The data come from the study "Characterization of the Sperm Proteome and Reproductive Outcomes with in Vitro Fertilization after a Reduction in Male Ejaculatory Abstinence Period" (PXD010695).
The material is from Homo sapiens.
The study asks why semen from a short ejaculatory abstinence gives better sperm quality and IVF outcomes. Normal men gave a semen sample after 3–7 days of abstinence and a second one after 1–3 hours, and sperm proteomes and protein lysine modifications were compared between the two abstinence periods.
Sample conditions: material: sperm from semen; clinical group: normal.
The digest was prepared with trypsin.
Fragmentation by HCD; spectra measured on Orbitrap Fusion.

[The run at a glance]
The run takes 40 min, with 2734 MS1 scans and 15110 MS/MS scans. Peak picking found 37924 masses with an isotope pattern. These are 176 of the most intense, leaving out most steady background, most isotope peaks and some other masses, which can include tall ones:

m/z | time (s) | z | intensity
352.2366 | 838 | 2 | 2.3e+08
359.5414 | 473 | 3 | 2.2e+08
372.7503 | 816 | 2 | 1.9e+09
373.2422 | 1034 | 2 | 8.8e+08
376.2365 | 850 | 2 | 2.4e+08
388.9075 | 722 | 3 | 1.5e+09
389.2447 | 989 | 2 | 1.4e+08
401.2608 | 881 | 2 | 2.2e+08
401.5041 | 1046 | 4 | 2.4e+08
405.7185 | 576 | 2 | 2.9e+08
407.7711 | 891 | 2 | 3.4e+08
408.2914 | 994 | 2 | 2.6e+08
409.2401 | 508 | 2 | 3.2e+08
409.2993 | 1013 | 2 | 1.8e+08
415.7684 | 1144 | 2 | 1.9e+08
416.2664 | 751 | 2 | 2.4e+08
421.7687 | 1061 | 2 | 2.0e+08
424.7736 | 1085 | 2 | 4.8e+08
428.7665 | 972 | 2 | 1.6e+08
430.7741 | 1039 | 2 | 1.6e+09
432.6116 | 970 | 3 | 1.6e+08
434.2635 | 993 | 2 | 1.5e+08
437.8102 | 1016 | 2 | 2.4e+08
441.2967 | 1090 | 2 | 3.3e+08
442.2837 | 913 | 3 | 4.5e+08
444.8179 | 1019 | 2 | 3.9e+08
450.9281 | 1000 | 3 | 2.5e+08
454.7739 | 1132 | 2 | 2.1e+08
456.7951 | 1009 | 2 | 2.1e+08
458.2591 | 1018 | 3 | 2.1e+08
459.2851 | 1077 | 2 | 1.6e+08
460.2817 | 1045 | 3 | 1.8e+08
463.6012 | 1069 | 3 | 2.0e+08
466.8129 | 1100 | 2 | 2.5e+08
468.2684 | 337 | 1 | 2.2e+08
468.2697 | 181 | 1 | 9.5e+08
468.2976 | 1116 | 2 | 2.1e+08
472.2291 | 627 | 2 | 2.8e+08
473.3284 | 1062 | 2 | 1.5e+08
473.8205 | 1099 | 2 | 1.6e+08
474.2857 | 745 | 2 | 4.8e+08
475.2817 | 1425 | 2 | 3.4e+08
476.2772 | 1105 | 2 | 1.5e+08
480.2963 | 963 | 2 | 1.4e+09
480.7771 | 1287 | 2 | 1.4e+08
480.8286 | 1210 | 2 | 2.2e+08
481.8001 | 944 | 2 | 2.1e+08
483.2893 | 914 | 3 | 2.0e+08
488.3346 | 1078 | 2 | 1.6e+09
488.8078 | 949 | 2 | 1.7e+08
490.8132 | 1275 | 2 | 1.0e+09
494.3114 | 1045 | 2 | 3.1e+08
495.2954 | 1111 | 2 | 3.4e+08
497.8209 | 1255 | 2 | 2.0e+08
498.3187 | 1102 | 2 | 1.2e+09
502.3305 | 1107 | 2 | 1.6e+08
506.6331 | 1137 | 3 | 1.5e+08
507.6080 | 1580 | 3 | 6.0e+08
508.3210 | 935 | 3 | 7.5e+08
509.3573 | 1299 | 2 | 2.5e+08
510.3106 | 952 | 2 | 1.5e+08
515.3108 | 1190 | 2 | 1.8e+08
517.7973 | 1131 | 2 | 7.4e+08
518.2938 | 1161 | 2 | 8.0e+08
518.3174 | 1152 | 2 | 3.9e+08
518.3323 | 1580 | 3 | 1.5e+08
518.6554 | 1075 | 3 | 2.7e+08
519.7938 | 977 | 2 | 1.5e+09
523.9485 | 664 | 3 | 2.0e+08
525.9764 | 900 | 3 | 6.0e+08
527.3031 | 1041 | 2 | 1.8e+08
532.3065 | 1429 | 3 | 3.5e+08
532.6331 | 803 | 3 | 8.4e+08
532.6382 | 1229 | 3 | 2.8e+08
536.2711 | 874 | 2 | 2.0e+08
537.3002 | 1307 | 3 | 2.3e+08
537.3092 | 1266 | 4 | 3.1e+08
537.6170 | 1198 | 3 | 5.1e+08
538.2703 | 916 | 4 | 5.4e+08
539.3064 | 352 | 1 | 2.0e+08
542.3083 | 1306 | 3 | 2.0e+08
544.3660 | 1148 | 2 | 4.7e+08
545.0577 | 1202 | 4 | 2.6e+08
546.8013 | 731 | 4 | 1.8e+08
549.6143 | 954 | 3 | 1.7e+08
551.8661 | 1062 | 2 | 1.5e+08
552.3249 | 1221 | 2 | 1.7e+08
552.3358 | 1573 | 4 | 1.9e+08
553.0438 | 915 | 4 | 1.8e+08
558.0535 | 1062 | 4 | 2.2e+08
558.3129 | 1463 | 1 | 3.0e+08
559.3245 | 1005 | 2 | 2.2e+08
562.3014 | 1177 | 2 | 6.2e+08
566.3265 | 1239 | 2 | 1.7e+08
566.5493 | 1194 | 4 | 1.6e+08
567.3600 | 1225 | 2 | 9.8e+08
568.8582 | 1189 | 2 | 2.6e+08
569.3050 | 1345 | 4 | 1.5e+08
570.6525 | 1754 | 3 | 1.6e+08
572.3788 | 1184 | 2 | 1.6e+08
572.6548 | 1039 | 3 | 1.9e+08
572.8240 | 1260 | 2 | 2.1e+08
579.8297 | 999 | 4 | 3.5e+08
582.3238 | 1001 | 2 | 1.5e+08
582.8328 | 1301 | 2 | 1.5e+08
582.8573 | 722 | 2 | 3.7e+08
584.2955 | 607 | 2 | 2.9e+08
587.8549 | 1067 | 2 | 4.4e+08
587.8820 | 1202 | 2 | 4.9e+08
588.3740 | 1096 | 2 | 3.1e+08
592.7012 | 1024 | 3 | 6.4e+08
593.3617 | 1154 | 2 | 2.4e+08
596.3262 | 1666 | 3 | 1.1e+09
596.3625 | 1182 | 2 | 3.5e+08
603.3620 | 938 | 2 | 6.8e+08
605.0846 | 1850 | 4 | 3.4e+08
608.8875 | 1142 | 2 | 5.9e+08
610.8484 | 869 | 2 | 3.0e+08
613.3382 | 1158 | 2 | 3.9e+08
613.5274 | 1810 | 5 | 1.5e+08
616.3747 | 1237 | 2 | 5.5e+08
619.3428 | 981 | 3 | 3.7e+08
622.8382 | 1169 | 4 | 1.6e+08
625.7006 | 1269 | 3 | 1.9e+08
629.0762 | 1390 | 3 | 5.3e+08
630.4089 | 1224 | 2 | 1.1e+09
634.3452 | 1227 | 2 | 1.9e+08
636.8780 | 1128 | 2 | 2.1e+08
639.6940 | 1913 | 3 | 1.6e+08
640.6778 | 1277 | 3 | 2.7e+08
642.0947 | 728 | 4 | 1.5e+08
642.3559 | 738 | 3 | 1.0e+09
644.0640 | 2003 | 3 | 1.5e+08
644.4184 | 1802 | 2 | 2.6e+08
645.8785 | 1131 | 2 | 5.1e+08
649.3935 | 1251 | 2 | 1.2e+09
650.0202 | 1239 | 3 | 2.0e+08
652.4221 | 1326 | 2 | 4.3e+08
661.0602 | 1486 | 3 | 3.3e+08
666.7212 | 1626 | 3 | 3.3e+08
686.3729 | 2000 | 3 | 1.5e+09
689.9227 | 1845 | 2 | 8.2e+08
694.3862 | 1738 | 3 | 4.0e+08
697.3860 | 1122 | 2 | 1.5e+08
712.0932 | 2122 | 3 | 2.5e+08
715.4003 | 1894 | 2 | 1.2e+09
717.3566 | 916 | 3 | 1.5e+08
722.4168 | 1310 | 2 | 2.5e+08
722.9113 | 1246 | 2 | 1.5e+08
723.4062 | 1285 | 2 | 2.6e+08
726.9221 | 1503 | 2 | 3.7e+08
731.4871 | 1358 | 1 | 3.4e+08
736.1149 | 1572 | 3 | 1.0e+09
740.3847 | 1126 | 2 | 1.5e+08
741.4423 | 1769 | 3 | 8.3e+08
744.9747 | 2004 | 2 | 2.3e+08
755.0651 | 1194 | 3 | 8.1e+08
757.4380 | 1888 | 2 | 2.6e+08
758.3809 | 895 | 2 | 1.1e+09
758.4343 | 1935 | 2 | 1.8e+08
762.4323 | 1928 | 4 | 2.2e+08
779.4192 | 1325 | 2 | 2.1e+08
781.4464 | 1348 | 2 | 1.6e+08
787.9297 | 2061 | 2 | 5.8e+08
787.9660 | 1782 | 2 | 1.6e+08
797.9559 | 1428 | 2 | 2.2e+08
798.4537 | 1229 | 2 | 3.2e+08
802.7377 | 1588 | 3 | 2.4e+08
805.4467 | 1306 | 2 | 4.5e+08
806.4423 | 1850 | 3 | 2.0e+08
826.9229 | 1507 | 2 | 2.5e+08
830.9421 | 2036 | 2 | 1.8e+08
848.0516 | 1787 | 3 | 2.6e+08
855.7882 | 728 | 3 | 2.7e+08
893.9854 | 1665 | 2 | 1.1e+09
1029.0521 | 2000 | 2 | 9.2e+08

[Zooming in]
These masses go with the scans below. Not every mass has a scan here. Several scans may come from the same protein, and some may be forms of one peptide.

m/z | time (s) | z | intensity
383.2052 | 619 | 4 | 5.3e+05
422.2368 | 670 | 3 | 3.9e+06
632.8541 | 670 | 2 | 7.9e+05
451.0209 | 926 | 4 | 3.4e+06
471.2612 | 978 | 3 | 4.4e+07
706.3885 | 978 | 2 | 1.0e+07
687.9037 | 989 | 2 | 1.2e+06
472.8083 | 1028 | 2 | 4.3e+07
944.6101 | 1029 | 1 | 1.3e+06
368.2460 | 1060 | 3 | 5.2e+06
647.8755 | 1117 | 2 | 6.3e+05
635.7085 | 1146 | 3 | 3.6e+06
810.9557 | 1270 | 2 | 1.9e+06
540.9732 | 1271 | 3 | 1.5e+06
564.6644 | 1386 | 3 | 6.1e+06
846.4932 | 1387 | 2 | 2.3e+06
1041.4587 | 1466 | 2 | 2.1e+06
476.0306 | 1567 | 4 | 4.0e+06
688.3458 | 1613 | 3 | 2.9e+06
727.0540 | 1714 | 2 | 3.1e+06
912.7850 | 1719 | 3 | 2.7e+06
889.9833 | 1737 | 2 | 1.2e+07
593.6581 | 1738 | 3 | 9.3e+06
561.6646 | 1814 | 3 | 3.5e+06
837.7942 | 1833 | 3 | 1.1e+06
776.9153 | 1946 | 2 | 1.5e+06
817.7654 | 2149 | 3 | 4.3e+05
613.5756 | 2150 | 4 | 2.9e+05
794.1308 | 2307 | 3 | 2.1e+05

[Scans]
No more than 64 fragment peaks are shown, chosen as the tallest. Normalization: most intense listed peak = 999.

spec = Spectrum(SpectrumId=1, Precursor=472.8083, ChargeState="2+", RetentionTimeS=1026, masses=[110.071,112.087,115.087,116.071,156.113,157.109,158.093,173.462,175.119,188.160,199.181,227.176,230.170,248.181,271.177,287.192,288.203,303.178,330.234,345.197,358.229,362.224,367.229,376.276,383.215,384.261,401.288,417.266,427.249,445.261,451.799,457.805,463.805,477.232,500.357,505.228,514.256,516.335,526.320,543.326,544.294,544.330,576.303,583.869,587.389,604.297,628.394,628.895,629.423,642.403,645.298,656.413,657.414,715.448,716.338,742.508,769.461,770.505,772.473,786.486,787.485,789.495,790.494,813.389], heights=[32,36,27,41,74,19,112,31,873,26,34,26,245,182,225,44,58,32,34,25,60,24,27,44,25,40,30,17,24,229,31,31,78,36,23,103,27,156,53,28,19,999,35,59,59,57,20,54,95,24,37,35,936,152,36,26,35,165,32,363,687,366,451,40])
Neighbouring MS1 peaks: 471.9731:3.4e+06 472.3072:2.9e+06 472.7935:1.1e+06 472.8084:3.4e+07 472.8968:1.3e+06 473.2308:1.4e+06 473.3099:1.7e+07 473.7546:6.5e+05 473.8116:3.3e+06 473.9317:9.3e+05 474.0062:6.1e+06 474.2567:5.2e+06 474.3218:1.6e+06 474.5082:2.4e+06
First choice: [+229.1629]-GASVILR
Estimated confidence: fairly high, 85%
Close rivals: [+229.1629]-GASVIIR (very low, 5%); [+229.1629]-GASVLLR (very low, 5%)
From: Isoform 2 of Elongation factor 1-delta (EEF1D, P29692-2) (or a close relative)
Marked peaks (best match): imm R-NH3 = 112.087, y1-H2O = 157.109, y1-NH3 = 158.093, y1 = 175.119, int(IL-CO) = 199.181, int(IL) = 227.176, tag ion = 230.170, y2-NH3 = 271.177, b1 = 287.192, y2 = 288.203, a2 = 330.234, b2 = 358.229, y3-NH3 = 384.261, y3 = 401.288, a3 = 417.266, b3-H2O = 427.249, b3 = 445.261, parent-H2O 2+ = 463.805, y4 = 500.357, a4 = 516.335, b4-H2O = 526.320, b4 = 544.330, y5 = 587.389, a5 = 629.423, b5 = 657.414, a6 = 742.508, b6 = 770.505

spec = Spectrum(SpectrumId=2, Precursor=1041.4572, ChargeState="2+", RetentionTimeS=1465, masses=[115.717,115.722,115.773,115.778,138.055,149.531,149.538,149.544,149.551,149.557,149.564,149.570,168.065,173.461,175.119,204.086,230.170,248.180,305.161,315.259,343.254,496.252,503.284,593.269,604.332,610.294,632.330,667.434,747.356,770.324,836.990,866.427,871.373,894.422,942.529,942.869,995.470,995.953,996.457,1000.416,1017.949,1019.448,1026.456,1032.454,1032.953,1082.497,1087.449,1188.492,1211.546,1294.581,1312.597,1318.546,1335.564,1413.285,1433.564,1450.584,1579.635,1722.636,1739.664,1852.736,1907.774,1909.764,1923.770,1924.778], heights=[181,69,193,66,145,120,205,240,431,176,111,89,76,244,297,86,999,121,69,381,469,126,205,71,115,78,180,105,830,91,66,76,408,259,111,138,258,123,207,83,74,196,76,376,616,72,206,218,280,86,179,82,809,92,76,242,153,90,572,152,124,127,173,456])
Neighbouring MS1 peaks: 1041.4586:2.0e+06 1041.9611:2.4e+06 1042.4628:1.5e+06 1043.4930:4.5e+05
First choice: [+229.1629]-IC[+57.0215]EDFTSETC[+57.0215]NSSFR
Estimated confidence: high, 99%
From: Dynein axonemal heavy chain 12 (DNAH12, Q6ZR08)
Marked peaks: y1 = 175.119, tag ion = 230.170, y2-NH3 = 305.161, a1 = 315.259, b1 = 343.254, y4 = 496.252, b2 = 503.284, y5-NH3 = 593.269, a3 = 604.332, y5 = 610.294, b3 = 632.330, b4 = 747.356, y6 = 770.324, a5 = 866.427, y7 = 871.373, b5 = 894.422, b6 = 995.470, y8 = 1000.416, parent-H2O 2+ = 1032.454, parent-NH3 2+ = 1032.953, b7 = 1082.497, y9 = 1087.449, y10 = 1188.492, b8 = 1211.546, b9-H2O = 1294.581, b9 = 1312.597, y11-NH3 = 1318.546, y11 = 1335.564, y12-NH3 = 1433.564, y12 = 1450.584, y13 = 1579.635, y14-NH3 = 1722.636, y14 = 1739.664

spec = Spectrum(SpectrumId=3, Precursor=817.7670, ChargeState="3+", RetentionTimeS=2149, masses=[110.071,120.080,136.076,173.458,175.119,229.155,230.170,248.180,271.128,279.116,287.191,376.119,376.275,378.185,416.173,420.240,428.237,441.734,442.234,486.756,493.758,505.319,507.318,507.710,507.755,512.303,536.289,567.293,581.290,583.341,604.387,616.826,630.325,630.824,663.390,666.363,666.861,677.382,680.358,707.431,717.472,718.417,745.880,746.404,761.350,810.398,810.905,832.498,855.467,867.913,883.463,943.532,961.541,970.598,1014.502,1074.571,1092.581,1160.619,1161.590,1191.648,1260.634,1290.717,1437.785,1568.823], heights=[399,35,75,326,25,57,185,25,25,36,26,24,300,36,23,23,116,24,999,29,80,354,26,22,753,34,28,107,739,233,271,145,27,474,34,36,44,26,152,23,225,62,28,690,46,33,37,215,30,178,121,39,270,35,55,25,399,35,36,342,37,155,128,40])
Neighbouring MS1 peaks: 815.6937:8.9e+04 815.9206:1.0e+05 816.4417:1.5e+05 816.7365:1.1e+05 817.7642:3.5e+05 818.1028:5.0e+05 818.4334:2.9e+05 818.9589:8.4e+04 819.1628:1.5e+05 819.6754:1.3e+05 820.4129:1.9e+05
First choice: [+229.1629]-GPGAAYHMFVVMEDLVEK[+229.1629]
Estimated confidence: high, 99%
From: Intraflagellar transport protein 57 homolog (IFT57, Q9NWB7)
Marked peaks: imm H = 110.071, imm F = 120.080, imm Y = 136.076, tag ion = 230.170, int(MF) = 279.116, b1 = 287.191, int(MED) = 376.119, y1 = 376.275, int(MFV) = 378.185, int(HMF) = 416.173, b7 2+ = 442.234, y2 = 505.319, b8 2+ = 507.755, b4 = 512.303, b9 2+ = 581.290, b5 = 583.341, y3 = 604.387, b10 2+ = 630.824, b11 2+ = 680.358, y4 = 717.472, b12 2+ = 745.880, b6 = 746.404, b13 2+ = 810.398, b13 2+ isotope = 810.905, y5 = 832.498, a7 = 855.467, b14 2+ = 867.913, b7 = 883.463, y6-H2O = 943.532, y6 = 961.541, b8 = 1014.502, y7-H2O = 1074.571, y7 = 1092.581, y8 = 1191.648, b10 = 1260.634, y9 = 1290.717, y10 = 1437.785, y11 = 1568.823

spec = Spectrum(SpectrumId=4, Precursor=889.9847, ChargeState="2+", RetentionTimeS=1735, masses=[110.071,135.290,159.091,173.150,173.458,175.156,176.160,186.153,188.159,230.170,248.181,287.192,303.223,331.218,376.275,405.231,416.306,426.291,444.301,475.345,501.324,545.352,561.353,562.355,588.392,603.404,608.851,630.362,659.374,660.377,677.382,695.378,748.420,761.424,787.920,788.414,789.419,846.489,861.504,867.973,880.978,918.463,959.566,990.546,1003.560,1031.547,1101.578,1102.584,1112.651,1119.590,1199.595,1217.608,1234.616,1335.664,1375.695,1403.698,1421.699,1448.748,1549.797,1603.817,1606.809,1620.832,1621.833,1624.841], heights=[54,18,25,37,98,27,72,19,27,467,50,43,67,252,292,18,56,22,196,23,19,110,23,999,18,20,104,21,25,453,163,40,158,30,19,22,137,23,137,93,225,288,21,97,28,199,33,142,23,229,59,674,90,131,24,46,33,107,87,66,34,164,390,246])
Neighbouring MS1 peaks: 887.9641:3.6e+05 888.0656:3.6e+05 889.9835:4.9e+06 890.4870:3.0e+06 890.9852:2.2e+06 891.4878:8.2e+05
First choice: [+229.1629]-TLTDEELADWK[+229.1629]
Estimated confidence: high, 99%
From: Signal transducer and activator of transcription 3 (STAT3, P40763)
Marked peaks: imm W = 159.091, tag ion = 230.170, a1 = 303.223, b1 = 331.218, y1 = 376.275, a2 = 416.306, b2-H2O = 426.291, b2 = 444.301, b3 = 545.352, y2 = 562.355, y3-H2O = 659.374, b4 = 660.377, y3 = 677.382, y4 = 748.420, a5 = 761.424, b5 = 789.419, y5 = 861.504, parent-H2O 2+ = 880.978, b6 = 918.463, y6 = 990.546, b7 = 1031.547, y7-H2O = 1101.578, b8 = 1102.584, y7 = 1119.590, b9-H2O = 1199.595, b9 = 1217.608, y8 = 1234.616, y9 = 1335.664, a10 = 1375.695, b10 = 1403.698, y10 = 1448.748

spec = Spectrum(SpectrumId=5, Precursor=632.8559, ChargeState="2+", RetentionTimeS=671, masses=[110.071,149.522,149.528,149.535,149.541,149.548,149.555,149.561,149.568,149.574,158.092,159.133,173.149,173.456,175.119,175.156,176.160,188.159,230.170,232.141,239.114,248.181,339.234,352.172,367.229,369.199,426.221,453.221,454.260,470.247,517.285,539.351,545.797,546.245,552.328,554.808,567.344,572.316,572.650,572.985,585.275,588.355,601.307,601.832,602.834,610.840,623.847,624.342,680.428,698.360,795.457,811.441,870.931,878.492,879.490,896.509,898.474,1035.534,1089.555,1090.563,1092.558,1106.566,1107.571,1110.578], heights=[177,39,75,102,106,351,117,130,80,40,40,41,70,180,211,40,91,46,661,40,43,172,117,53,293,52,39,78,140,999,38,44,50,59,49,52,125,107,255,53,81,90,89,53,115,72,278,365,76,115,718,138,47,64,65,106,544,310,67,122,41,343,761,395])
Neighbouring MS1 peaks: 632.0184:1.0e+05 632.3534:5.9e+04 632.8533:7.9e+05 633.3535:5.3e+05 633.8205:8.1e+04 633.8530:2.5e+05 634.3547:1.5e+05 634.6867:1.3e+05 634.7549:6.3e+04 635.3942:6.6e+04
First choice: [+229.1629]-HSILDTHGR
Estimated confidence: fairly high, 90%
From: Arpin (ARPIN, Q7Z6K5)
Marked peaks: imm H = 110.071, y1-NH3 = 158.092, y1 = 175.119, tag ion = 230.170, y2 = 232.141, int(TH) = 239.114, a1 = 339.234, y3-NH3 = 352.172, b1 = 367.229, y3 = 369.199, y4-NH3 = 453.221, b2 = 454.260, y4 = 470.247, b7 2+ = 517.285, a3 = 539.351, b8 2+ = 545.797, b3 = 567.344, y5 = 585.275, parent-H2O 2+ = 623.847, parent-NH3 2+ = 624.342, b4 = 680.428, y6 = 698.360, b5 = 795.457, y7 = 811.441, b6-H2O = 878.492, b6-H2O isotope = 879.490, b6 = 896.509, y8 = 898.474

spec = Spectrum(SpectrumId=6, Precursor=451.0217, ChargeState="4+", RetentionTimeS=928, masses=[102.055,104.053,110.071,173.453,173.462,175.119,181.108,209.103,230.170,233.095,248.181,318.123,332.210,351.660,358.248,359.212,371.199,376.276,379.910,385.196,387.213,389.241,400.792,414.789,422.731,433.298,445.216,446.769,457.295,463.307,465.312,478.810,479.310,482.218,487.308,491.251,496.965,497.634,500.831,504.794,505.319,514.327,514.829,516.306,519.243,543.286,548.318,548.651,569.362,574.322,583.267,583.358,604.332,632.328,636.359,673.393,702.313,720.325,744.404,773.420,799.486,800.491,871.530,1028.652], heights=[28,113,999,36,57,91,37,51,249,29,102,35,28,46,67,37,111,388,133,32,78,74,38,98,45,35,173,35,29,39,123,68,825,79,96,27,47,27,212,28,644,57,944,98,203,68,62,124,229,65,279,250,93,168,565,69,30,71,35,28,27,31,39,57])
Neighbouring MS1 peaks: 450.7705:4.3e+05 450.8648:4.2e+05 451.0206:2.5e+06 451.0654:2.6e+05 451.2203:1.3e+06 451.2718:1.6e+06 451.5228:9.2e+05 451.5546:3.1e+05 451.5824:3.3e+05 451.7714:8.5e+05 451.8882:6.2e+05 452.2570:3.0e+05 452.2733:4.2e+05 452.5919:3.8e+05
First choice: [+229.1629]-QK[+229.1629]LEAHMEK[+229.1629]
Estimated confidence: high, 99%
From: Protein Hook homolog 1 (HOOK1, Q9UJC3)
Marked peaks: imm E = 102.055, imm M = 104.053, imm H = 110.071, int(AH-CO) = 181.108, int(AH) = 209.103, tag ion = 230.170, b2 2+ = 358.248, y1 = 376.276, y4 2+ = 387.213, b6 3+ = 389.241, b3 2+ = 414.789, y5 2+ = 422.731, parent-NH3 4+ = 446.769, b4 2+ = 479.310, y2-H2O = 487.308, y2 = 505.319, b5 2+ = 514.829, b6 2+ = 583.358, y3 = 636.359, y4 = 773.420, b5 = 1028.652
Probably co-isolated: [+229.1629]-EC[+57.0215]LHTFC[+57.0215]R/3 at m/z 451.22, with y1 = 175.119, y3 = 482.218, b2 = 519.243, y4 = 583.267, b3 = 632.328, y5 = 720.325

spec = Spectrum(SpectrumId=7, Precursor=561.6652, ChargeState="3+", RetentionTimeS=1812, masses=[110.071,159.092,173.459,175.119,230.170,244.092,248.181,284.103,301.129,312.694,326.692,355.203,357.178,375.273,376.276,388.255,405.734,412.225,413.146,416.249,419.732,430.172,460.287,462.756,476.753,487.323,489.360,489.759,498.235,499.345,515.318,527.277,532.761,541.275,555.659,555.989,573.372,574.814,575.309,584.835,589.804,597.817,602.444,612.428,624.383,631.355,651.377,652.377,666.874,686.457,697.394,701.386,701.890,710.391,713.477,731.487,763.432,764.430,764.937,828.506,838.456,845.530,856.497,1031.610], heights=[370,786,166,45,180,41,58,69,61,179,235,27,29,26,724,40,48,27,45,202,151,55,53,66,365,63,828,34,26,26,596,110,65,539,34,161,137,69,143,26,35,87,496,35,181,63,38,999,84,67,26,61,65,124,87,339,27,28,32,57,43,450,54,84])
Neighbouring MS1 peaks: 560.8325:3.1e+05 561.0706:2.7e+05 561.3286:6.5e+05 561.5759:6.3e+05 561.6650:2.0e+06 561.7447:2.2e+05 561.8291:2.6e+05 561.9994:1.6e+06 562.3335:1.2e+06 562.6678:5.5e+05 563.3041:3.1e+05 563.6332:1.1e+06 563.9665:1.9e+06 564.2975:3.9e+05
First choice: [+229.1629]-WVHWNELIK[+229.1629]
Estimated confidence: high, 99%
From: Dynein axonemal heavy chain 12 (DNAH12, Q6ZR08)
Marked peaks: imm H = 110.071, imm W = 159.092, tag ion = 230.170, int(NE) = 244.092, int(WN) = 301.129, b3 2+ = 326.692, int(NEL) = 357.178, y1 = 376.276, a1 = 388.255, b1 = 416.249, b4 2+ = 419.732, int(WNE) = 430.172, b5 2+ = 476.753, a2 = 487.323, y2 = 489.360, b2 = 515.318, b6-NH3 2+ = 532.761, b6 2+ = 541.275, parent-H2O 3+ = 555.659, parent-NH3 3+ = 555.989, y7 2+ = 584.835, b7 2+ = 597.817, y3 = 602.444, a3 = 624.383, b3 = 652.377, y4-H2O = 713.477, y4 = 731.487, y5-NH3 = 828.506, b4 = 838.456, y5 = 845.530, y6 = 1031.610

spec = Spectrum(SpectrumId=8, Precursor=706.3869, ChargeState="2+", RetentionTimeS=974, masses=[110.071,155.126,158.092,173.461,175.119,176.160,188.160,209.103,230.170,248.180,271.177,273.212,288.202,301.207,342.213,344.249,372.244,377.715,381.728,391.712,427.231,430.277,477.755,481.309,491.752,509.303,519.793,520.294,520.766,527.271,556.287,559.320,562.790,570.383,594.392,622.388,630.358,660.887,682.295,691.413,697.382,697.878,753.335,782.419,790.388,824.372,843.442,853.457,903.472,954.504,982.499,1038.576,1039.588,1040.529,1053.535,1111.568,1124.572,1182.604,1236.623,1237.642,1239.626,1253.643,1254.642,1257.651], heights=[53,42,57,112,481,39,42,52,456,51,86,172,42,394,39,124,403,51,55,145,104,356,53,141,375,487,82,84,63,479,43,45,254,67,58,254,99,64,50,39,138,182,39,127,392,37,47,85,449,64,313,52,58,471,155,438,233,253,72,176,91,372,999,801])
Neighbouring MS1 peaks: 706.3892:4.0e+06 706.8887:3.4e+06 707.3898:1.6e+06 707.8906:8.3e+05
First choice: [+229.1629]-AAHLC[+57.0215]AEAALR
Estimated confidence: high, 99%
From: Proliferation-associated protein 2G4 (PA2G4, Q9UQ80)
Marked peaks: imm H = 110.071, y1-NH3 = 158.092, y1 = 175.119, int(AH) = 209.103, tag ion = 230.170, y2-NH3 = 271.177, a1 = 273.212, y2 = 288.202, b1 = 301.207, y3-NH3 = 342.213, a2 = 344.249, b2 = 372.244, b5 2+ = 391.712, b6 2+ = 427.231, y4 = 430.277, a3 = 481.309, b7 2+ = 491.752, b3 = 509.303, y9 2+ = 520.766, b8 2+ = 527.271, y10 2+ = 556.287, y5 = 559.320, b9 2+ = 562.790, a4 = 594.392, b4 = 622.388, y6 = 630.358, parent-H2O 2+ = 697.382, parent-NH3 2+ = 697.878, b5 = 782.419, y7 = 790.388, b6 = 853.457, y8 = 903.472, a7 = 954.504, b7 = 982.499, y9 = 1040.529, b8 = 1053.535, y10 = 1111.568, b9 = 1124.572

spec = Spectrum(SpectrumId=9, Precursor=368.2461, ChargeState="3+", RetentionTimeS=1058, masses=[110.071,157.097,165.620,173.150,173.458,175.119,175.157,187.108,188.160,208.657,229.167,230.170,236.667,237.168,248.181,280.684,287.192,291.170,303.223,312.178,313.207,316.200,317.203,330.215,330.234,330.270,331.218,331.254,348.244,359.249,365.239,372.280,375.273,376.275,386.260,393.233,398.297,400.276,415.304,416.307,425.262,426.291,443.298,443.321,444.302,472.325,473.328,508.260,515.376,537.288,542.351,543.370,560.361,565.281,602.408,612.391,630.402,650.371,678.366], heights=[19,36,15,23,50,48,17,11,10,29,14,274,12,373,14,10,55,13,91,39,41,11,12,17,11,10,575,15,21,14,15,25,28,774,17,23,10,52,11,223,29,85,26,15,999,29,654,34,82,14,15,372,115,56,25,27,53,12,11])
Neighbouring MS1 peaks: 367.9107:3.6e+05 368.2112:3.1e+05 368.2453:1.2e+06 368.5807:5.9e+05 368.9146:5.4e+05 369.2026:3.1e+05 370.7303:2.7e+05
First choice: unknown

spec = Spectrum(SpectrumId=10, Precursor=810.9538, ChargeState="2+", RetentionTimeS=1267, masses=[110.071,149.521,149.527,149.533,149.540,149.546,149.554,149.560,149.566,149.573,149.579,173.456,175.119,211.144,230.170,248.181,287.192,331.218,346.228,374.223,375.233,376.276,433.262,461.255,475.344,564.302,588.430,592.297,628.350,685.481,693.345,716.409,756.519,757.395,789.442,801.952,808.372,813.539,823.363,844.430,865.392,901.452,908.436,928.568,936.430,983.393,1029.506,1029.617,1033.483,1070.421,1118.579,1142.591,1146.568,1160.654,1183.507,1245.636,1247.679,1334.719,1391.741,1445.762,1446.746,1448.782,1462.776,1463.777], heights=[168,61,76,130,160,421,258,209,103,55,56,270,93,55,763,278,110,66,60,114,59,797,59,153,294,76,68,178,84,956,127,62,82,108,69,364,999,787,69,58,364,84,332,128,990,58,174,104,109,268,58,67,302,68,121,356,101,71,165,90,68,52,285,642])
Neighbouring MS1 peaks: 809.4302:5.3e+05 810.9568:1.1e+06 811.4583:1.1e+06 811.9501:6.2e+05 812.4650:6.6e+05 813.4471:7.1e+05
First choice: [+229.1629]-GSSMTDGAPLVK[+229.1629]
Estimated confidence: high, 99%
From: Intraflagellar transport protein 57 homolog (IFT57, Q9NWB7)
Marked peaks: int(PL) = 211.144, tag ion = 230.170, b1 = 287.192, a2 = 346.228, b2 = 374.223, y1 = 376.276, a3 = 433.262, b3 = 461.255, y2 = 475.344, a4 = 564.302, y3 = 588.430, b4 = 592.297, y4 = 685.481, b5 = 693.345, y5 = 756.519, parent-H2O 2+ = 801.952, b6 = 808.372, y6 = 813.539, b7 = 865.392, a8 = 908.436, y7 = 928.568, b8 = 936.430, y8 = 1029.617, b9 = 1033.483, a10 = 1118.579, b10 = 1146.568, y9 = 1160.654, b11 = 1245.636, y10 = 1247.679, y11 = 1334.719

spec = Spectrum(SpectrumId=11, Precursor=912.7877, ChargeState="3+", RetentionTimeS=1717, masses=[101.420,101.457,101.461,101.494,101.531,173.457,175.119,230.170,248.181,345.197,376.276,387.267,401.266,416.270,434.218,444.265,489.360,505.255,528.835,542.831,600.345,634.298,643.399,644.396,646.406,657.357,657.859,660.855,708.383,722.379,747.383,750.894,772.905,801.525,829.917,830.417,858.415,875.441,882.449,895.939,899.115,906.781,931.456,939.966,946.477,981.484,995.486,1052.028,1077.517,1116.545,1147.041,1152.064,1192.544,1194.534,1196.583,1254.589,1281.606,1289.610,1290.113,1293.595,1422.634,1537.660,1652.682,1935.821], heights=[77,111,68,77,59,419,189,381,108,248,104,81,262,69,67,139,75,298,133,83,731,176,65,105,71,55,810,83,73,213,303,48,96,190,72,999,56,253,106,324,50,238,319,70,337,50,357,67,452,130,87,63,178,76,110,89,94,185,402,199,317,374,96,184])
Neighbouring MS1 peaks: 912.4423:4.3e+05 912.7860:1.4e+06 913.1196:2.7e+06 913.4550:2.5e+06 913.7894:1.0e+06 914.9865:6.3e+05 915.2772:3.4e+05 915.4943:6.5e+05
First choice: [+229.1629]-DVK[+229.1629]PWDDETDMAQLEAC[+57.0215]VR
Estimated confidence: high, 99%
From: Isoform 2 of Elongation factor 1-delta (EEF1D, P29692-2) (or a close relative)
Marked peaks: y1 = 175.119, tag ion = 230.170, b1 = 345.197, b3 2+ = 401.266, a2 = 416.270, y3 = 434.218, b2 = 444.265, y4 = 505.255, b5 2+ = 542.831, b6 2+ = 600.345, y5 = 634.298, b7 2+ = 657.859, b8 2+ = 722.379, y6 = 747.383, b9 2+ = 772.905, b3 = 801.525, b10 2+ = 830.417, y7-NH3 = 858.415, y7 = 875.441, b11 2+ = 895.939, parent-H2O 3+ = 906.781, b12 2+ = 931.456, y8 = 946.477, b13 2+ = 995.486, b14 2+ = 1052.028, y9 = 1077.517, b15 2+ = 1116.545, y17 2+ = 1147.041, b16 2+ = 1152.064, y10 = 1192.544, y18 2+ = 1196.583, b18 2+ = 1281.606, y11 = 1293.595, y12 = 1422.634, y13 = 1537.660, y14 = 1652.682, y16 = 1935.821

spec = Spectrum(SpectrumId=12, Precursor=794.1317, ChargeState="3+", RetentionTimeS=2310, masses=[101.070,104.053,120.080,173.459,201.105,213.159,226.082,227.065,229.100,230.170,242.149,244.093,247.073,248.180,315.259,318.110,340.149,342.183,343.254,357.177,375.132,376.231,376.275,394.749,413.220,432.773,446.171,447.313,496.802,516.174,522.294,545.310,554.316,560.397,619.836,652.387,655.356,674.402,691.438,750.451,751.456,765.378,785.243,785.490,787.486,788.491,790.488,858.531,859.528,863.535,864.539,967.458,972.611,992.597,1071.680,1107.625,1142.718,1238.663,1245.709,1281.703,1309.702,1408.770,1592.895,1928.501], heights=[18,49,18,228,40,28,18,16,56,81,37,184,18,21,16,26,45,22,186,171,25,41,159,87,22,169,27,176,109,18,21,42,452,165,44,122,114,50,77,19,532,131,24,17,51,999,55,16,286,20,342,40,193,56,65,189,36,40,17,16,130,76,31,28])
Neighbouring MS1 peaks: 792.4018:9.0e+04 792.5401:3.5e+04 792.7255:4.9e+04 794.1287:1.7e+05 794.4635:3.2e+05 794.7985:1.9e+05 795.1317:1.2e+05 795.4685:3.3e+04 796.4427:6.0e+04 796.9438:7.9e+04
First choice: [+229.1629]-IPPDVLQDMAVIAPMLAK[+229.1629]
Estimated confidence: high, 99%
From: Protein-tyrosine sulfotransferase 1 (TPST1, O60507)
Marked peaks: imm Q = 101.070, imm M = 104.053, int(PM-CO) = 201.105, int(VL) = 213.159, int(PM) = 229.100, tag ion = 230.170, int(LQ) = 242.149, int(QD) = 244.093, int(DM) = 247.073, a1 = 315.259, int(DMA) = 318.110, int(PML) = 342.183, b1 = 343.254, int(LQD) = 357.177, int(QDM) = 375.132, y1 = 376.275, y5 2+ = 394.749, int(IAPM) = 413.220, int(QDMA) = 446.171, y2 = 447.313, int(PPDVL) = 522.294, y3 = 560.397, b4 = 652.387, y4 = 691.438, b5 = 751.456, y5 = 788.491, y6 = 859.528, b6 = 864.539, y7 = 972.611, b7 = 992.597, y8 = 1071.680, b8 = 1107.625, y9 = 1142.718, b9 = 1238.663, a10 = 1281.703, b10 = 1309.702, b11 = 1408.770, b13 = 1592.895

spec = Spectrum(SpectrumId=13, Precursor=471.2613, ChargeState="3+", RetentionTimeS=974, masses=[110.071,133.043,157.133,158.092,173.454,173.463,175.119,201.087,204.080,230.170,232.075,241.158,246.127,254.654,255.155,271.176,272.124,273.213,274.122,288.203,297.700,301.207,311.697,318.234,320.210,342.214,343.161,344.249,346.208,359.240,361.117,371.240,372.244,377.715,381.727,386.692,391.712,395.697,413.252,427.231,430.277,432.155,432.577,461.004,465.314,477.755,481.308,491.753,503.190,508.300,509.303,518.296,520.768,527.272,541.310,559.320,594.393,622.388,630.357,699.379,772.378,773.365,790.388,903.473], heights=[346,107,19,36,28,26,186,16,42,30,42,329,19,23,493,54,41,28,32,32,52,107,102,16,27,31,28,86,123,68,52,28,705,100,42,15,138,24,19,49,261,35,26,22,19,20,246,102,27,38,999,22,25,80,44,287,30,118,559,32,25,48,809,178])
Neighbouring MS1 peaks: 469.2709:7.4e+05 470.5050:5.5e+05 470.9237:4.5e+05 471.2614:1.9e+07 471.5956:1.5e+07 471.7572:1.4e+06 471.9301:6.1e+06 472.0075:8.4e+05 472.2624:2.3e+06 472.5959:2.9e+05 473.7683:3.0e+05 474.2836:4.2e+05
The same neutral mass as scan 8, in a different charge state and at about the same time. Shared peaks include that scan's y1, y2, y4, y5, y6, y7, y8 and y9 2+.
First choice: [+229.1629]-AAHLC[+57.0215]AEAALR
Estimated confidence: high, 99%
From: Proliferation-associated protein 2G4 (PA2G4, Q9UQ80)
Marked peaks: imm H = 110.071, imm C(cam) = 133.043, y1-NH3 = 158.092, y1 = 175.119, int(AE) = 201.087, int(C[+57.0215]A-CO) = 204.080, tag ion = 230.170, int(C[+57.0215]A) = 232.075, int(LC[+57.0215]-CO) = 246.127, b3 2+ = 255.155, y2-NH3 = 271.176, int(AEA) = 272.124, a1 = 273.213, int(LC[+57.0215]) = 274.122, y2 = 288.203, b1 = 301.207, b4 2+ = 311.697, y3-NH3 = 342.214, int(AEAA) = 343.161, a2 = 344.249, y3 = 359.240, int(C[+57.0215]AE) = 361.117, b2 = 372.244, y7-H2O 2+ = 386.692, b5 2+ = 391.712, y7 2+ = 395.697, y4-NH3 = 413.252, b6 2+ = 427.231, y4 = 430.277, int(C[+57.0215]AEA) = 432.155, a3 = 481.308, b7 2+ = 491.753, b3 = 509.303, y9 2+ = 520.768, b8 2+ = 527.272, y5-H2O = 541.310, y5 = 559.320, a4 = 594.393, b4 = 622.388, y6 = 630.357, y7-H2O = 772.378, y7-NH3 = 773.365, y7 = 790.388, y8 = 903.473

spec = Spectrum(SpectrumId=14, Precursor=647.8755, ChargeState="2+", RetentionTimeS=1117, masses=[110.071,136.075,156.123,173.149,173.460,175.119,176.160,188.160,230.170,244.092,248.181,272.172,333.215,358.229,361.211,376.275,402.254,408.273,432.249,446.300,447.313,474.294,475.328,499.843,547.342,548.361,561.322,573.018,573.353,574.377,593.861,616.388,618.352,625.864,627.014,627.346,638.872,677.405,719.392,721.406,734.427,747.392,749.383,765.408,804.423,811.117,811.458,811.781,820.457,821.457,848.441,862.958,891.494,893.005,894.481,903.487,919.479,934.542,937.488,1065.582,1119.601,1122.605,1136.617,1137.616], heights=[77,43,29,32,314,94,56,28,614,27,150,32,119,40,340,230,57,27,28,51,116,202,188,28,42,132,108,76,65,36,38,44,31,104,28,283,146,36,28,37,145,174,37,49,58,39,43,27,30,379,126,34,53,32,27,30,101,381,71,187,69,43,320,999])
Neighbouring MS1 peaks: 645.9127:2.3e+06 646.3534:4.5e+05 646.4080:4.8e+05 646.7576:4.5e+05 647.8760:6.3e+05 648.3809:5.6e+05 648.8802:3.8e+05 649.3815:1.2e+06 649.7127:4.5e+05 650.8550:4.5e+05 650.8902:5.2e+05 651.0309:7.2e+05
First choice: [+229.1629]-MTVASEAK[+229.1629]
Estimated confidence: fairly high, 95%
From: Fanconi-associated nuclease 1 (FAN1, Q9Y2M0)
Marked peaks: tag ion = 230.170, a1 = 333.215, b1 = 361.211, y1 = 376.275, y2 = 447.313, b3 = 561.322, parent-H2O 2+ = 638.872, b5 = 719.392, y5 = 734.427, b6 = 848.441, b7 = 919.479, y7 = 934.542

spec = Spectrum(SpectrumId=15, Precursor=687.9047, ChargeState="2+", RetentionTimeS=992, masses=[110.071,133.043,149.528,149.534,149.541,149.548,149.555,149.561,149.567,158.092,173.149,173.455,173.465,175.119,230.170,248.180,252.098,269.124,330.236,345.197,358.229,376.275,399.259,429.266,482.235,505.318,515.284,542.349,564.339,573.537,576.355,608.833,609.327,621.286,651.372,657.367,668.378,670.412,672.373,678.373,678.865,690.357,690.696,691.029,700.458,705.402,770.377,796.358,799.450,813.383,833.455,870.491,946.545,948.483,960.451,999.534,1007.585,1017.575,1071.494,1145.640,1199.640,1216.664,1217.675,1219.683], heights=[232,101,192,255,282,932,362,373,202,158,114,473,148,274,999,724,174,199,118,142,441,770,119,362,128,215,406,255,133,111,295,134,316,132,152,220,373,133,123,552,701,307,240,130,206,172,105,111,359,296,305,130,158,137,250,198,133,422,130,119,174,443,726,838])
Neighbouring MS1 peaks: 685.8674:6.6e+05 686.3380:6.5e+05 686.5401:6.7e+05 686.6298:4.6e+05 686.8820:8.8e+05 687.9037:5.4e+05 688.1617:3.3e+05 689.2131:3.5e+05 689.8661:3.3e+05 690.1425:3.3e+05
First choice: [+229.1629]-QALQEAEK[+229.1629]
Estimated confidence: high, 99%
From: Coiled-coil domain-containing protein 7 (CCDC7, Q96M83)
Marked peaks: tag ion = 230.170, a1 = 330.236, b1 = 358.229, y1 = 376.275, b2 = 429.266, y2 = 505.318, b3 = 542.349, y3 = 576.355, b4 = 670.412, y4 = 705.402, b5 = 799.450, y5 = 833.455, b6 = 870.491, y6 = 946.545, b7 = 999.534, y7 = 1017.575

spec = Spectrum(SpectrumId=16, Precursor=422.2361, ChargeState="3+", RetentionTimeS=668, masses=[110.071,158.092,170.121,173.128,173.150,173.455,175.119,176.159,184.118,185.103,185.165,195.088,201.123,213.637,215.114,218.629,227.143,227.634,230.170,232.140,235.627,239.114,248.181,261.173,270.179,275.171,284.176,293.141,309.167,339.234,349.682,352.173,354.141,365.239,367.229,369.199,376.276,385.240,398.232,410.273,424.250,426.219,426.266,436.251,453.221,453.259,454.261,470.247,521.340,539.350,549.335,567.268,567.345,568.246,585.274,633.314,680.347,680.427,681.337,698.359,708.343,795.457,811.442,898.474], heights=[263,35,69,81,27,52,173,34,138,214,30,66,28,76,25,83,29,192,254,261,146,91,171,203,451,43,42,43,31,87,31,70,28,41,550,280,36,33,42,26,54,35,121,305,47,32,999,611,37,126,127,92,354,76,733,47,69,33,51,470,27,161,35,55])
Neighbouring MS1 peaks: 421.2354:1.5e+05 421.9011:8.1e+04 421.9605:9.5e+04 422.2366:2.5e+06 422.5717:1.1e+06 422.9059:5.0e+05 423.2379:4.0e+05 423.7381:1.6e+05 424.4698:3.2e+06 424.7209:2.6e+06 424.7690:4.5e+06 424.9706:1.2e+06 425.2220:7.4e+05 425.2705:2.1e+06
The same neutral mass as scan 5, in a different charge state and at about the same time. Recurring here: that scan's y1, y2, y3, y4, y5, y6, y7 and y8.
First choice: [+229.1629]-HSILDTHGR
Estimated confidence: high, 99%
From: Arpin (ARPIN, Q7Z6K5)
Marked peaks: imm H = 110.071, y1-NH3 = 158.092, int(SI-CO) = 173.128, y1 = 175.119, b1 2+ = 184.118, y3 2+ = 185.103, int(HG) = 195.088, int(SI) = 201.123, y2-NH3 = 215.114, b2-H2O 2+ = 218.629, b2 2+ = 227.634, tag ion = 230.170, y2 = 232.140, y4 2+ = 235.627, int(TH) = 239.114, b3-H2O 2+ = 275.171, b3 2+ = 284.176, y5 2+ = 293.141, a1 = 339.234, y6 2+ = 349.682, y3-NH3 = 352.173, int(DTH) = 354.141, b1 = 367.229, y3 = 369.199, b5 2+ = 398.232, a2 = 426.266, b2-H2O = 436.251, y4-NH3 = 453.221, b2 = 454.261, y4 = 470.247, a3 = 539.350, b3-H2O = 549.335, y5-H2O = 567.268, b3 = 567.345, y5-NH3 = 568.246, y5 = 585.274, y6-H2O = 680.347, b4 = 680.427, y6-NH3 = 681.337, y6 = 698.359, b5 = 795.457, y7 = 811.442, y8 = 898.474

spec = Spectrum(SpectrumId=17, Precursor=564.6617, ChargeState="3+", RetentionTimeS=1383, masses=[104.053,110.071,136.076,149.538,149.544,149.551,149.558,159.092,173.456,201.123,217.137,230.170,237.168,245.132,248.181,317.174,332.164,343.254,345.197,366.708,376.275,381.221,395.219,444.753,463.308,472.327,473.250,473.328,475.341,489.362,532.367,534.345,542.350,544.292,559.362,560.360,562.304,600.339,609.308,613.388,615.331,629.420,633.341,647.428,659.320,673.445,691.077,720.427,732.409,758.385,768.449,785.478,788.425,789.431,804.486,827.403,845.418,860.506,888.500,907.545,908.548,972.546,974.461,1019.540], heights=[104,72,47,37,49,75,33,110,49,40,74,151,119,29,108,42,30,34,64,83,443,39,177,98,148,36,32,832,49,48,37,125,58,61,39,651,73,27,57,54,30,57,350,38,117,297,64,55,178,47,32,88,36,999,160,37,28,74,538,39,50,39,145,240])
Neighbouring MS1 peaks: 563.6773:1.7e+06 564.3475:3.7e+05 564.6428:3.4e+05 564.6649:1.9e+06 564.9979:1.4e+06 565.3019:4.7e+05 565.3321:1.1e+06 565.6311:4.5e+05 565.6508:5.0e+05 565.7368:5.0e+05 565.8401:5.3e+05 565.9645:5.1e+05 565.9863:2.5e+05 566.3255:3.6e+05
First choice: [+229.1629]-SGSTAVGVMISPK[+229.1629]
Estimated confidence: high, 99%
From: Protein phosphatase 1B (PPM1B, O75688)
Marked peaks: imm M = 104.053, int(IS) = 201.123, int(MI-CO) = 217.137, tag ion = 230.170, y2 2+ = 237.168, int(MI) = 245.132, int(MIS) = 332.164, y1 = 376.275, y2 = 473.328, y3-H2O = 542.350, b4-H2O = 544.292, y3 = 560.360, b4 = 562.304, b5-H2O = 615.331, b5 = 633.341, y4 = 673.445, b6 = 732.409, b7 = 789.431, y5 = 804.486, a8 = 860.506, b8 = 888.500, b9 = 1019.540

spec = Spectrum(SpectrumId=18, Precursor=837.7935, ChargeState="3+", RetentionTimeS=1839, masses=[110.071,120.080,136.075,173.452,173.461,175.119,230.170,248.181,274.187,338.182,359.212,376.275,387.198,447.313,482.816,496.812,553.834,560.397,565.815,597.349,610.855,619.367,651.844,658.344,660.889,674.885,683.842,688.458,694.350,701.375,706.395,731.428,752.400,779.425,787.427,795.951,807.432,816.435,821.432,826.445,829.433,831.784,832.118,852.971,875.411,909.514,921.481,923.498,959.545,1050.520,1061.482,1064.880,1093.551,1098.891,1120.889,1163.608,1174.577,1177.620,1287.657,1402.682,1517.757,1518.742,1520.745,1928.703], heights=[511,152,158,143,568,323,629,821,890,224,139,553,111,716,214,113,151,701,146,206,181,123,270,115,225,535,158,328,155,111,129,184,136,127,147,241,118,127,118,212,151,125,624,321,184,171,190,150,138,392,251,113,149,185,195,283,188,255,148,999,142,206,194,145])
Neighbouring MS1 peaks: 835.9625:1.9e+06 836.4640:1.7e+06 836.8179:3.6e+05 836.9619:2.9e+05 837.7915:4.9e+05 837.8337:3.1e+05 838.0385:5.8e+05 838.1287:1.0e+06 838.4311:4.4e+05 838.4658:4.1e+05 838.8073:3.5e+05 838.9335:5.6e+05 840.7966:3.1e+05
First choice: [+229.1629]-EK[+229.1629]YINNQLENLVQEYR
Estimated confidence: high, 99%
From: Intraflagellar transport protein 57 homolog (IFT57, Q9NWB7)
Marked peaks: imm Y = 136.075, y1 = 175.119, tag ion = 230.170, y2 = 338.182, b1 = 359.212, b4 2+ = 496.812, b5 2+ = 553.834, b6 2+ = 610.855, b7 2+ = 674.885, y5 = 694.350, b8 2+ = 731.428, b9-NH3 2+ = 787.427, b9 2+ = 795.951, y6 = 807.432, parent-H2O 3+ = 831.784, parent-NH3 3+ = 832.118, b10 2+ = 852.971, b11 2+ = 909.514, y7 = 921.481, y8 = 1050.520, y9 = 1163.608

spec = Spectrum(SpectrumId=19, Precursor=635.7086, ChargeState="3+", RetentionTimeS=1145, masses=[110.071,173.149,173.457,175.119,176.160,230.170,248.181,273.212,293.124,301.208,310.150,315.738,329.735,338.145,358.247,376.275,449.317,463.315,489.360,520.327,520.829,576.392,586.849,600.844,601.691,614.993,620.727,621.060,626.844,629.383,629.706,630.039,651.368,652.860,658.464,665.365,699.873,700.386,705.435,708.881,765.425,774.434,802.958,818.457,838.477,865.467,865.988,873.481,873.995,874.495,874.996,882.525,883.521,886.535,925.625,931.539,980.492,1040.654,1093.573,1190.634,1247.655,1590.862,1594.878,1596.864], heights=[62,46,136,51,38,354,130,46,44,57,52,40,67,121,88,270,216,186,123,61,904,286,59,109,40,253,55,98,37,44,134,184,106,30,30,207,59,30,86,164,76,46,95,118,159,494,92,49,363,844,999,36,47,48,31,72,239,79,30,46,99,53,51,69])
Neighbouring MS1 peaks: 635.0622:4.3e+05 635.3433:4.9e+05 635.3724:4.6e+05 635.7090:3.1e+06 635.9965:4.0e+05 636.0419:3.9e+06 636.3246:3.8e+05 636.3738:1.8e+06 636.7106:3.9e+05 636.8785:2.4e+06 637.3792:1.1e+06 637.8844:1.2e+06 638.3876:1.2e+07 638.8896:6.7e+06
First choice: [+229.1629]-AK[+229.1629]GPIDC[+57.0215]ESLK[+229.1629]
Estimated confidence: high, 99%
From: Dynein axonemal heavy chain 12 (DNAH12, Q6ZR08)
Marked peaks: tag ion = 230.170, a1 = 273.212, b1 = 301.208, b2 2+ = 329.735, b3 2+ = 358.247, y1 = 376.275, b5 2+ = 463.315, y2 = 489.360, b6 2+ = 520.829, y3 = 576.392, b7 2+ = 600.844, parent-H2O 3+ = 629.706, parent-NH3 3+ = 630.039, b2 = 658.464, b8 2+ = 665.365, b9-H2O 2+ = 699.873, y4 = 705.435, b9 2+ = 708.881, b10 2+ = 765.425, y10 2+ = 802.958, y5 = 865.467, b5 = 925.625, y6 = 980.492, b6 = 1040.654, y7 = 1093.573, y8 = 1190.634, y9 = 1247.655

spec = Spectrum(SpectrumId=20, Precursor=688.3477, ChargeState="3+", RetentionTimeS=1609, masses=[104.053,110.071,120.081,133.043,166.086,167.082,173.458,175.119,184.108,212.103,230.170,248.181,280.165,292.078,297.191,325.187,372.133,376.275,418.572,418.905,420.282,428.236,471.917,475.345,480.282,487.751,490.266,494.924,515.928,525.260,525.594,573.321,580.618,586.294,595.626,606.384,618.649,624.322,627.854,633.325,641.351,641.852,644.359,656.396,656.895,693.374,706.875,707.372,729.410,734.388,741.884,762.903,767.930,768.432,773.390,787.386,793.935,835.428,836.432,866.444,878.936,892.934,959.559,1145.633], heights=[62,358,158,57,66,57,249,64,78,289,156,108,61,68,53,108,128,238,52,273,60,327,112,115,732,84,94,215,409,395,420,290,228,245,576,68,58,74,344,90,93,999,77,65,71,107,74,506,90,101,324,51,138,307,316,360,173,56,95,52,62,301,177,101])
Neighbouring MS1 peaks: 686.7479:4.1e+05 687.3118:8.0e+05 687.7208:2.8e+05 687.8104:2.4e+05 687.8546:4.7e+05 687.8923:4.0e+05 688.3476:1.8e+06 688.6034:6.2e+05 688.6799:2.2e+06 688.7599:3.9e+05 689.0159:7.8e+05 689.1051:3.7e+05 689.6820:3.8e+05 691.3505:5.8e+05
First choice: [+229.1629]-EK[+229.1629]QDWHMC[+57.0215]PNIF
Estimated confidence: high, 99%
From: Oxysterol-binding protein 2 (OSBP2, Q969R2)
Marked peaks: imm M = 104.053, imm H = 110.071, imm F = 120.081, imm C(cam) = 133.043, y1 = 166.086, tag ion = 230.170, int(PNI) = 325.187, int(C[+57.0215]PN) = 372.133, b4 2+ = 480.282, y4 = 490.266, b5 2+ = 573.321, b6 2+ = 641.852, b7 2+ = 707.372, b8 2+ = 787.386, b10 2+ = 892.934, b4 = 959.559, b5 = 1145.633

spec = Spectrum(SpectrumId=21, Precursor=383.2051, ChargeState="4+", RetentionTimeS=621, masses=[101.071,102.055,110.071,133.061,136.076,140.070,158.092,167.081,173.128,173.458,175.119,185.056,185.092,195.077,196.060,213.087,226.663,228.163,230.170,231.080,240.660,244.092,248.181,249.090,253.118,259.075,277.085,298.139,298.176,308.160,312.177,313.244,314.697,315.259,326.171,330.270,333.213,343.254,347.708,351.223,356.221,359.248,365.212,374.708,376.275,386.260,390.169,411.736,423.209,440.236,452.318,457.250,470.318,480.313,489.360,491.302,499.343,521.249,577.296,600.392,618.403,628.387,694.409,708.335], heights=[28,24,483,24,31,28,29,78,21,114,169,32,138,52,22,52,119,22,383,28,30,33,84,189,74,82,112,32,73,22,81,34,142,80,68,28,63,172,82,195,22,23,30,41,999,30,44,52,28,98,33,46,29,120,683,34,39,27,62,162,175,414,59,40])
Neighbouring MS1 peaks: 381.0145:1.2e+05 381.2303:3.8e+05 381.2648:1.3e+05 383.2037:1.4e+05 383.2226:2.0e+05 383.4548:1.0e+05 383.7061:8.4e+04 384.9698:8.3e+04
First choice: [+229.1629]-IHVDQMHQHR
Estimated confidence: high, 99%
From: Intraflagellar transport protein 57 homolog (IFT57, Q9NWB7)
Marked peaks: imm Q = 101.071, imm H = 110.071, y1-NH3 = 158.092, y1 = 175.119, tag ion = 230.170, b2 2+ = 240.660, y2 = 312.177, a1 = 315.259, b1 = 343.254, b4 2+ = 347.708, b5 2+ = 411.736, y3-NH3 = 423.209, y3 = 440.236, a2 = 452.318, b2 = 480.313, y4 = 577.296, b4 = 694.409, y5 = 708.335

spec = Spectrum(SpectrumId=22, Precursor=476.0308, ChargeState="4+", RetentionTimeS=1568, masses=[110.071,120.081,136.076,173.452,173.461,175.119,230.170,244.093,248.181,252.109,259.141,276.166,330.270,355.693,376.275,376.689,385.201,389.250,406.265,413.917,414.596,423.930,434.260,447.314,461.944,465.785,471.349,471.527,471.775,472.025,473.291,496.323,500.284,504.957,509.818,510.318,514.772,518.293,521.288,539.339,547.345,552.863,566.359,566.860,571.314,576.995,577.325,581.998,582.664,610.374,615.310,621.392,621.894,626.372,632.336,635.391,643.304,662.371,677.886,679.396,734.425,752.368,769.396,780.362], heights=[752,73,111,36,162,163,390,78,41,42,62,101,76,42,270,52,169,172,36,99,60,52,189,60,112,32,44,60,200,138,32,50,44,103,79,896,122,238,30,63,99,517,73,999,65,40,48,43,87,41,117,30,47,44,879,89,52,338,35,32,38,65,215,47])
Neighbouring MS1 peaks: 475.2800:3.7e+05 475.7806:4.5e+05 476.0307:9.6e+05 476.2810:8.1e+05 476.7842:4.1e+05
First choice: [+229.1629]-GFLDK[+229.1629]LHNEITR
Estimated confidence: high, 99%
From: Intraflagellar transport protein 57 homolog (IFT57, Q9NWB7)
Marked peaks: imm H = 110.071, imm F = 120.081, y1 = 175.119, tag ion = 230.170, int(NE) = 244.093, int(HN) = 252.109, y2-NH3 = 259.141, y2 = 276.166, y6-NH3 2+ = 376.689, y6 2+ = 385.201, y3 = 389.250, a2 = 406.265, y8 3+ = 413.917, b7 3+ = 423.930, b2 = 434.260, b8 3+ = 461.944, int(K[+229.1629]L) = 471.349, parent-H2O 4+ = 471.527, parent-NH3 4+ = 471.775, parent-NH3 4+ isotope = 472.025, int(DK[+229.1629]) = 473.291, y4-H2O = 500.284, b9 3+ = 504.957, b5 2+ = 510.318, y4 = 518.293, b3 = 547.345, b6 2+ = 566.860, y5-NH3 = 615.310, y5 = 632.336, b7 2+ = 635.391, b4 = 662.371, y9 2+ = 677.886, y10 2+ = 734.425, y6-NH3 = 752.368, y6 = 769.396

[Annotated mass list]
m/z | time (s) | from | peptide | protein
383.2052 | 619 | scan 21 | [+229.1629]-IHVDQMHQHR | IFT57
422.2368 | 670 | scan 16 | [+229.1629]-HSILDTHGR | ARPIN
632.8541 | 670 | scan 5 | [+229.1629]-HSILDTHGR | ARPIN
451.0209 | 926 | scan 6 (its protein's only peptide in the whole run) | [+229.1629]-QK[+229.1629]LEAHMEK[+229.1629] | HOOK1 (rests on one peptide)
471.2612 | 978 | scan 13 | [+229.1629]-AAHLC[+57.0215]AEAALR | PA2G4
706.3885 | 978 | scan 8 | [+229.1629]-AAHLC[+57.0215]AEAALR | PA2G4
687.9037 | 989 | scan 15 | [+229.1629]-QALQEAEK[+229.1629] | CCDC7
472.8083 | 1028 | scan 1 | [+229.1629]-GASVILR | EEF1D (or a close relative)
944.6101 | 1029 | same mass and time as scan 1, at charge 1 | [+229.1629]-GASVILR | EEF1D (or a close relative)
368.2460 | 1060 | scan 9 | unlabelled | -
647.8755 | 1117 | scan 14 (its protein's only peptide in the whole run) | [+229.1629]-MTVASEAK[+229.1629] | FAN1 (rests on one peptide)
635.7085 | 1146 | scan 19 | [+229.1629]-AK[+229.1629]GPIDC[+57.0215]ESLK[+229.1629] | DNAH12
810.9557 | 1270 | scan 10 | [+229.1629]-GSSMTDGAPLVK[+229.1629] | IFT57
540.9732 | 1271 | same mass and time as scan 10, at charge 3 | [+229.1629]-GSSMTDGAPLVK[+229.1629] | IFT57
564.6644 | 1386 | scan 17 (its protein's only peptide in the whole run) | [+229.1629]-SGSTAVGVMISPK[+229.1629] | PPM1B (rests on one peptide)
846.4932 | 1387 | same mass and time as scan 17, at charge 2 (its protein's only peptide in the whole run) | [+229.1629]-SGSTAVGVMISPK[+229.1629] | PPM1B (rests on one peptide)
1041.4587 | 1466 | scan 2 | [+229.1629]-IC[+57.0215]EDFTSETC[+57.0215]NSSFR | DNAH12
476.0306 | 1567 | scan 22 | [+229.1629]-GFLDK[+229.1629]LHNEITR | IFT57
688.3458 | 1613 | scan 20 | [+229.1629]-EK[+229.1629]QDWHMC[+57.0215]PNIF | OSBP2
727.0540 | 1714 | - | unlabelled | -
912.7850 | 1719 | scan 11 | [+229.1629]-DVK[+229.1629]PWDDETDMAQLEAC[+57.0215]VR | EEF1D (or a close relative)
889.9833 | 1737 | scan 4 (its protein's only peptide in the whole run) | [+229.1629]-TLTDEELADWK[+229.1629] | STAT3 (rests on one peptide)
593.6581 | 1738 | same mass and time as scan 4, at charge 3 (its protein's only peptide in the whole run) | [+229.1629]-TLTDEELADWK[+229.1629] | STAT3 (rests on one peptide)
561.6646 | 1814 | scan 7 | [+229.1629]-WVHWNELIK[+229.1629] | DNAH12
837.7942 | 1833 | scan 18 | [+229.1629]-EK[+229.1629]YINNQLENLVQEYR | IFT57
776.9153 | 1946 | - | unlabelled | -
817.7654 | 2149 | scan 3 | [+229.1629]-GPGAAYHMFVVMEDLVEK[+229.1629] | IFT57
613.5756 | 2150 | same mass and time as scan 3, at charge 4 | [+229.1629]-GPGAAYHMFVVMEDLVEK[+229.1629] | IFT57
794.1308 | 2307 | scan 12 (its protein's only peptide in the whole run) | [+229.1629]-IPPDVLQDMAVIAPMLAK[+229.1629] | TPST1 (rests on one peptide)

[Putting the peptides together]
- Scans 1 and 11: 2 peptides of Isoform 2 of Elongation factor 1-delta (EEF1D, P29692-2). These scans cover residues 408-414 and 567-585 of its 647 residues. Each could also come from a close relative.
- Scans 2, 7 and 19: 3 peptides of Dynein axonemal heavy chain 12 (DNAH12, Q6ZR08). These scans cover residues 235-245, 1842-1850 and 2569-2583 of its 3092 residues.
- Scans 3, 10, 18, 21 and 22: 5 peptides of Intraflagellar transport protein 57 homolog (IFT57, Q9NWB7). These scans cover residues 33-50, 263-272, 284-295, 304-319 and 364-375 of its 429 residues.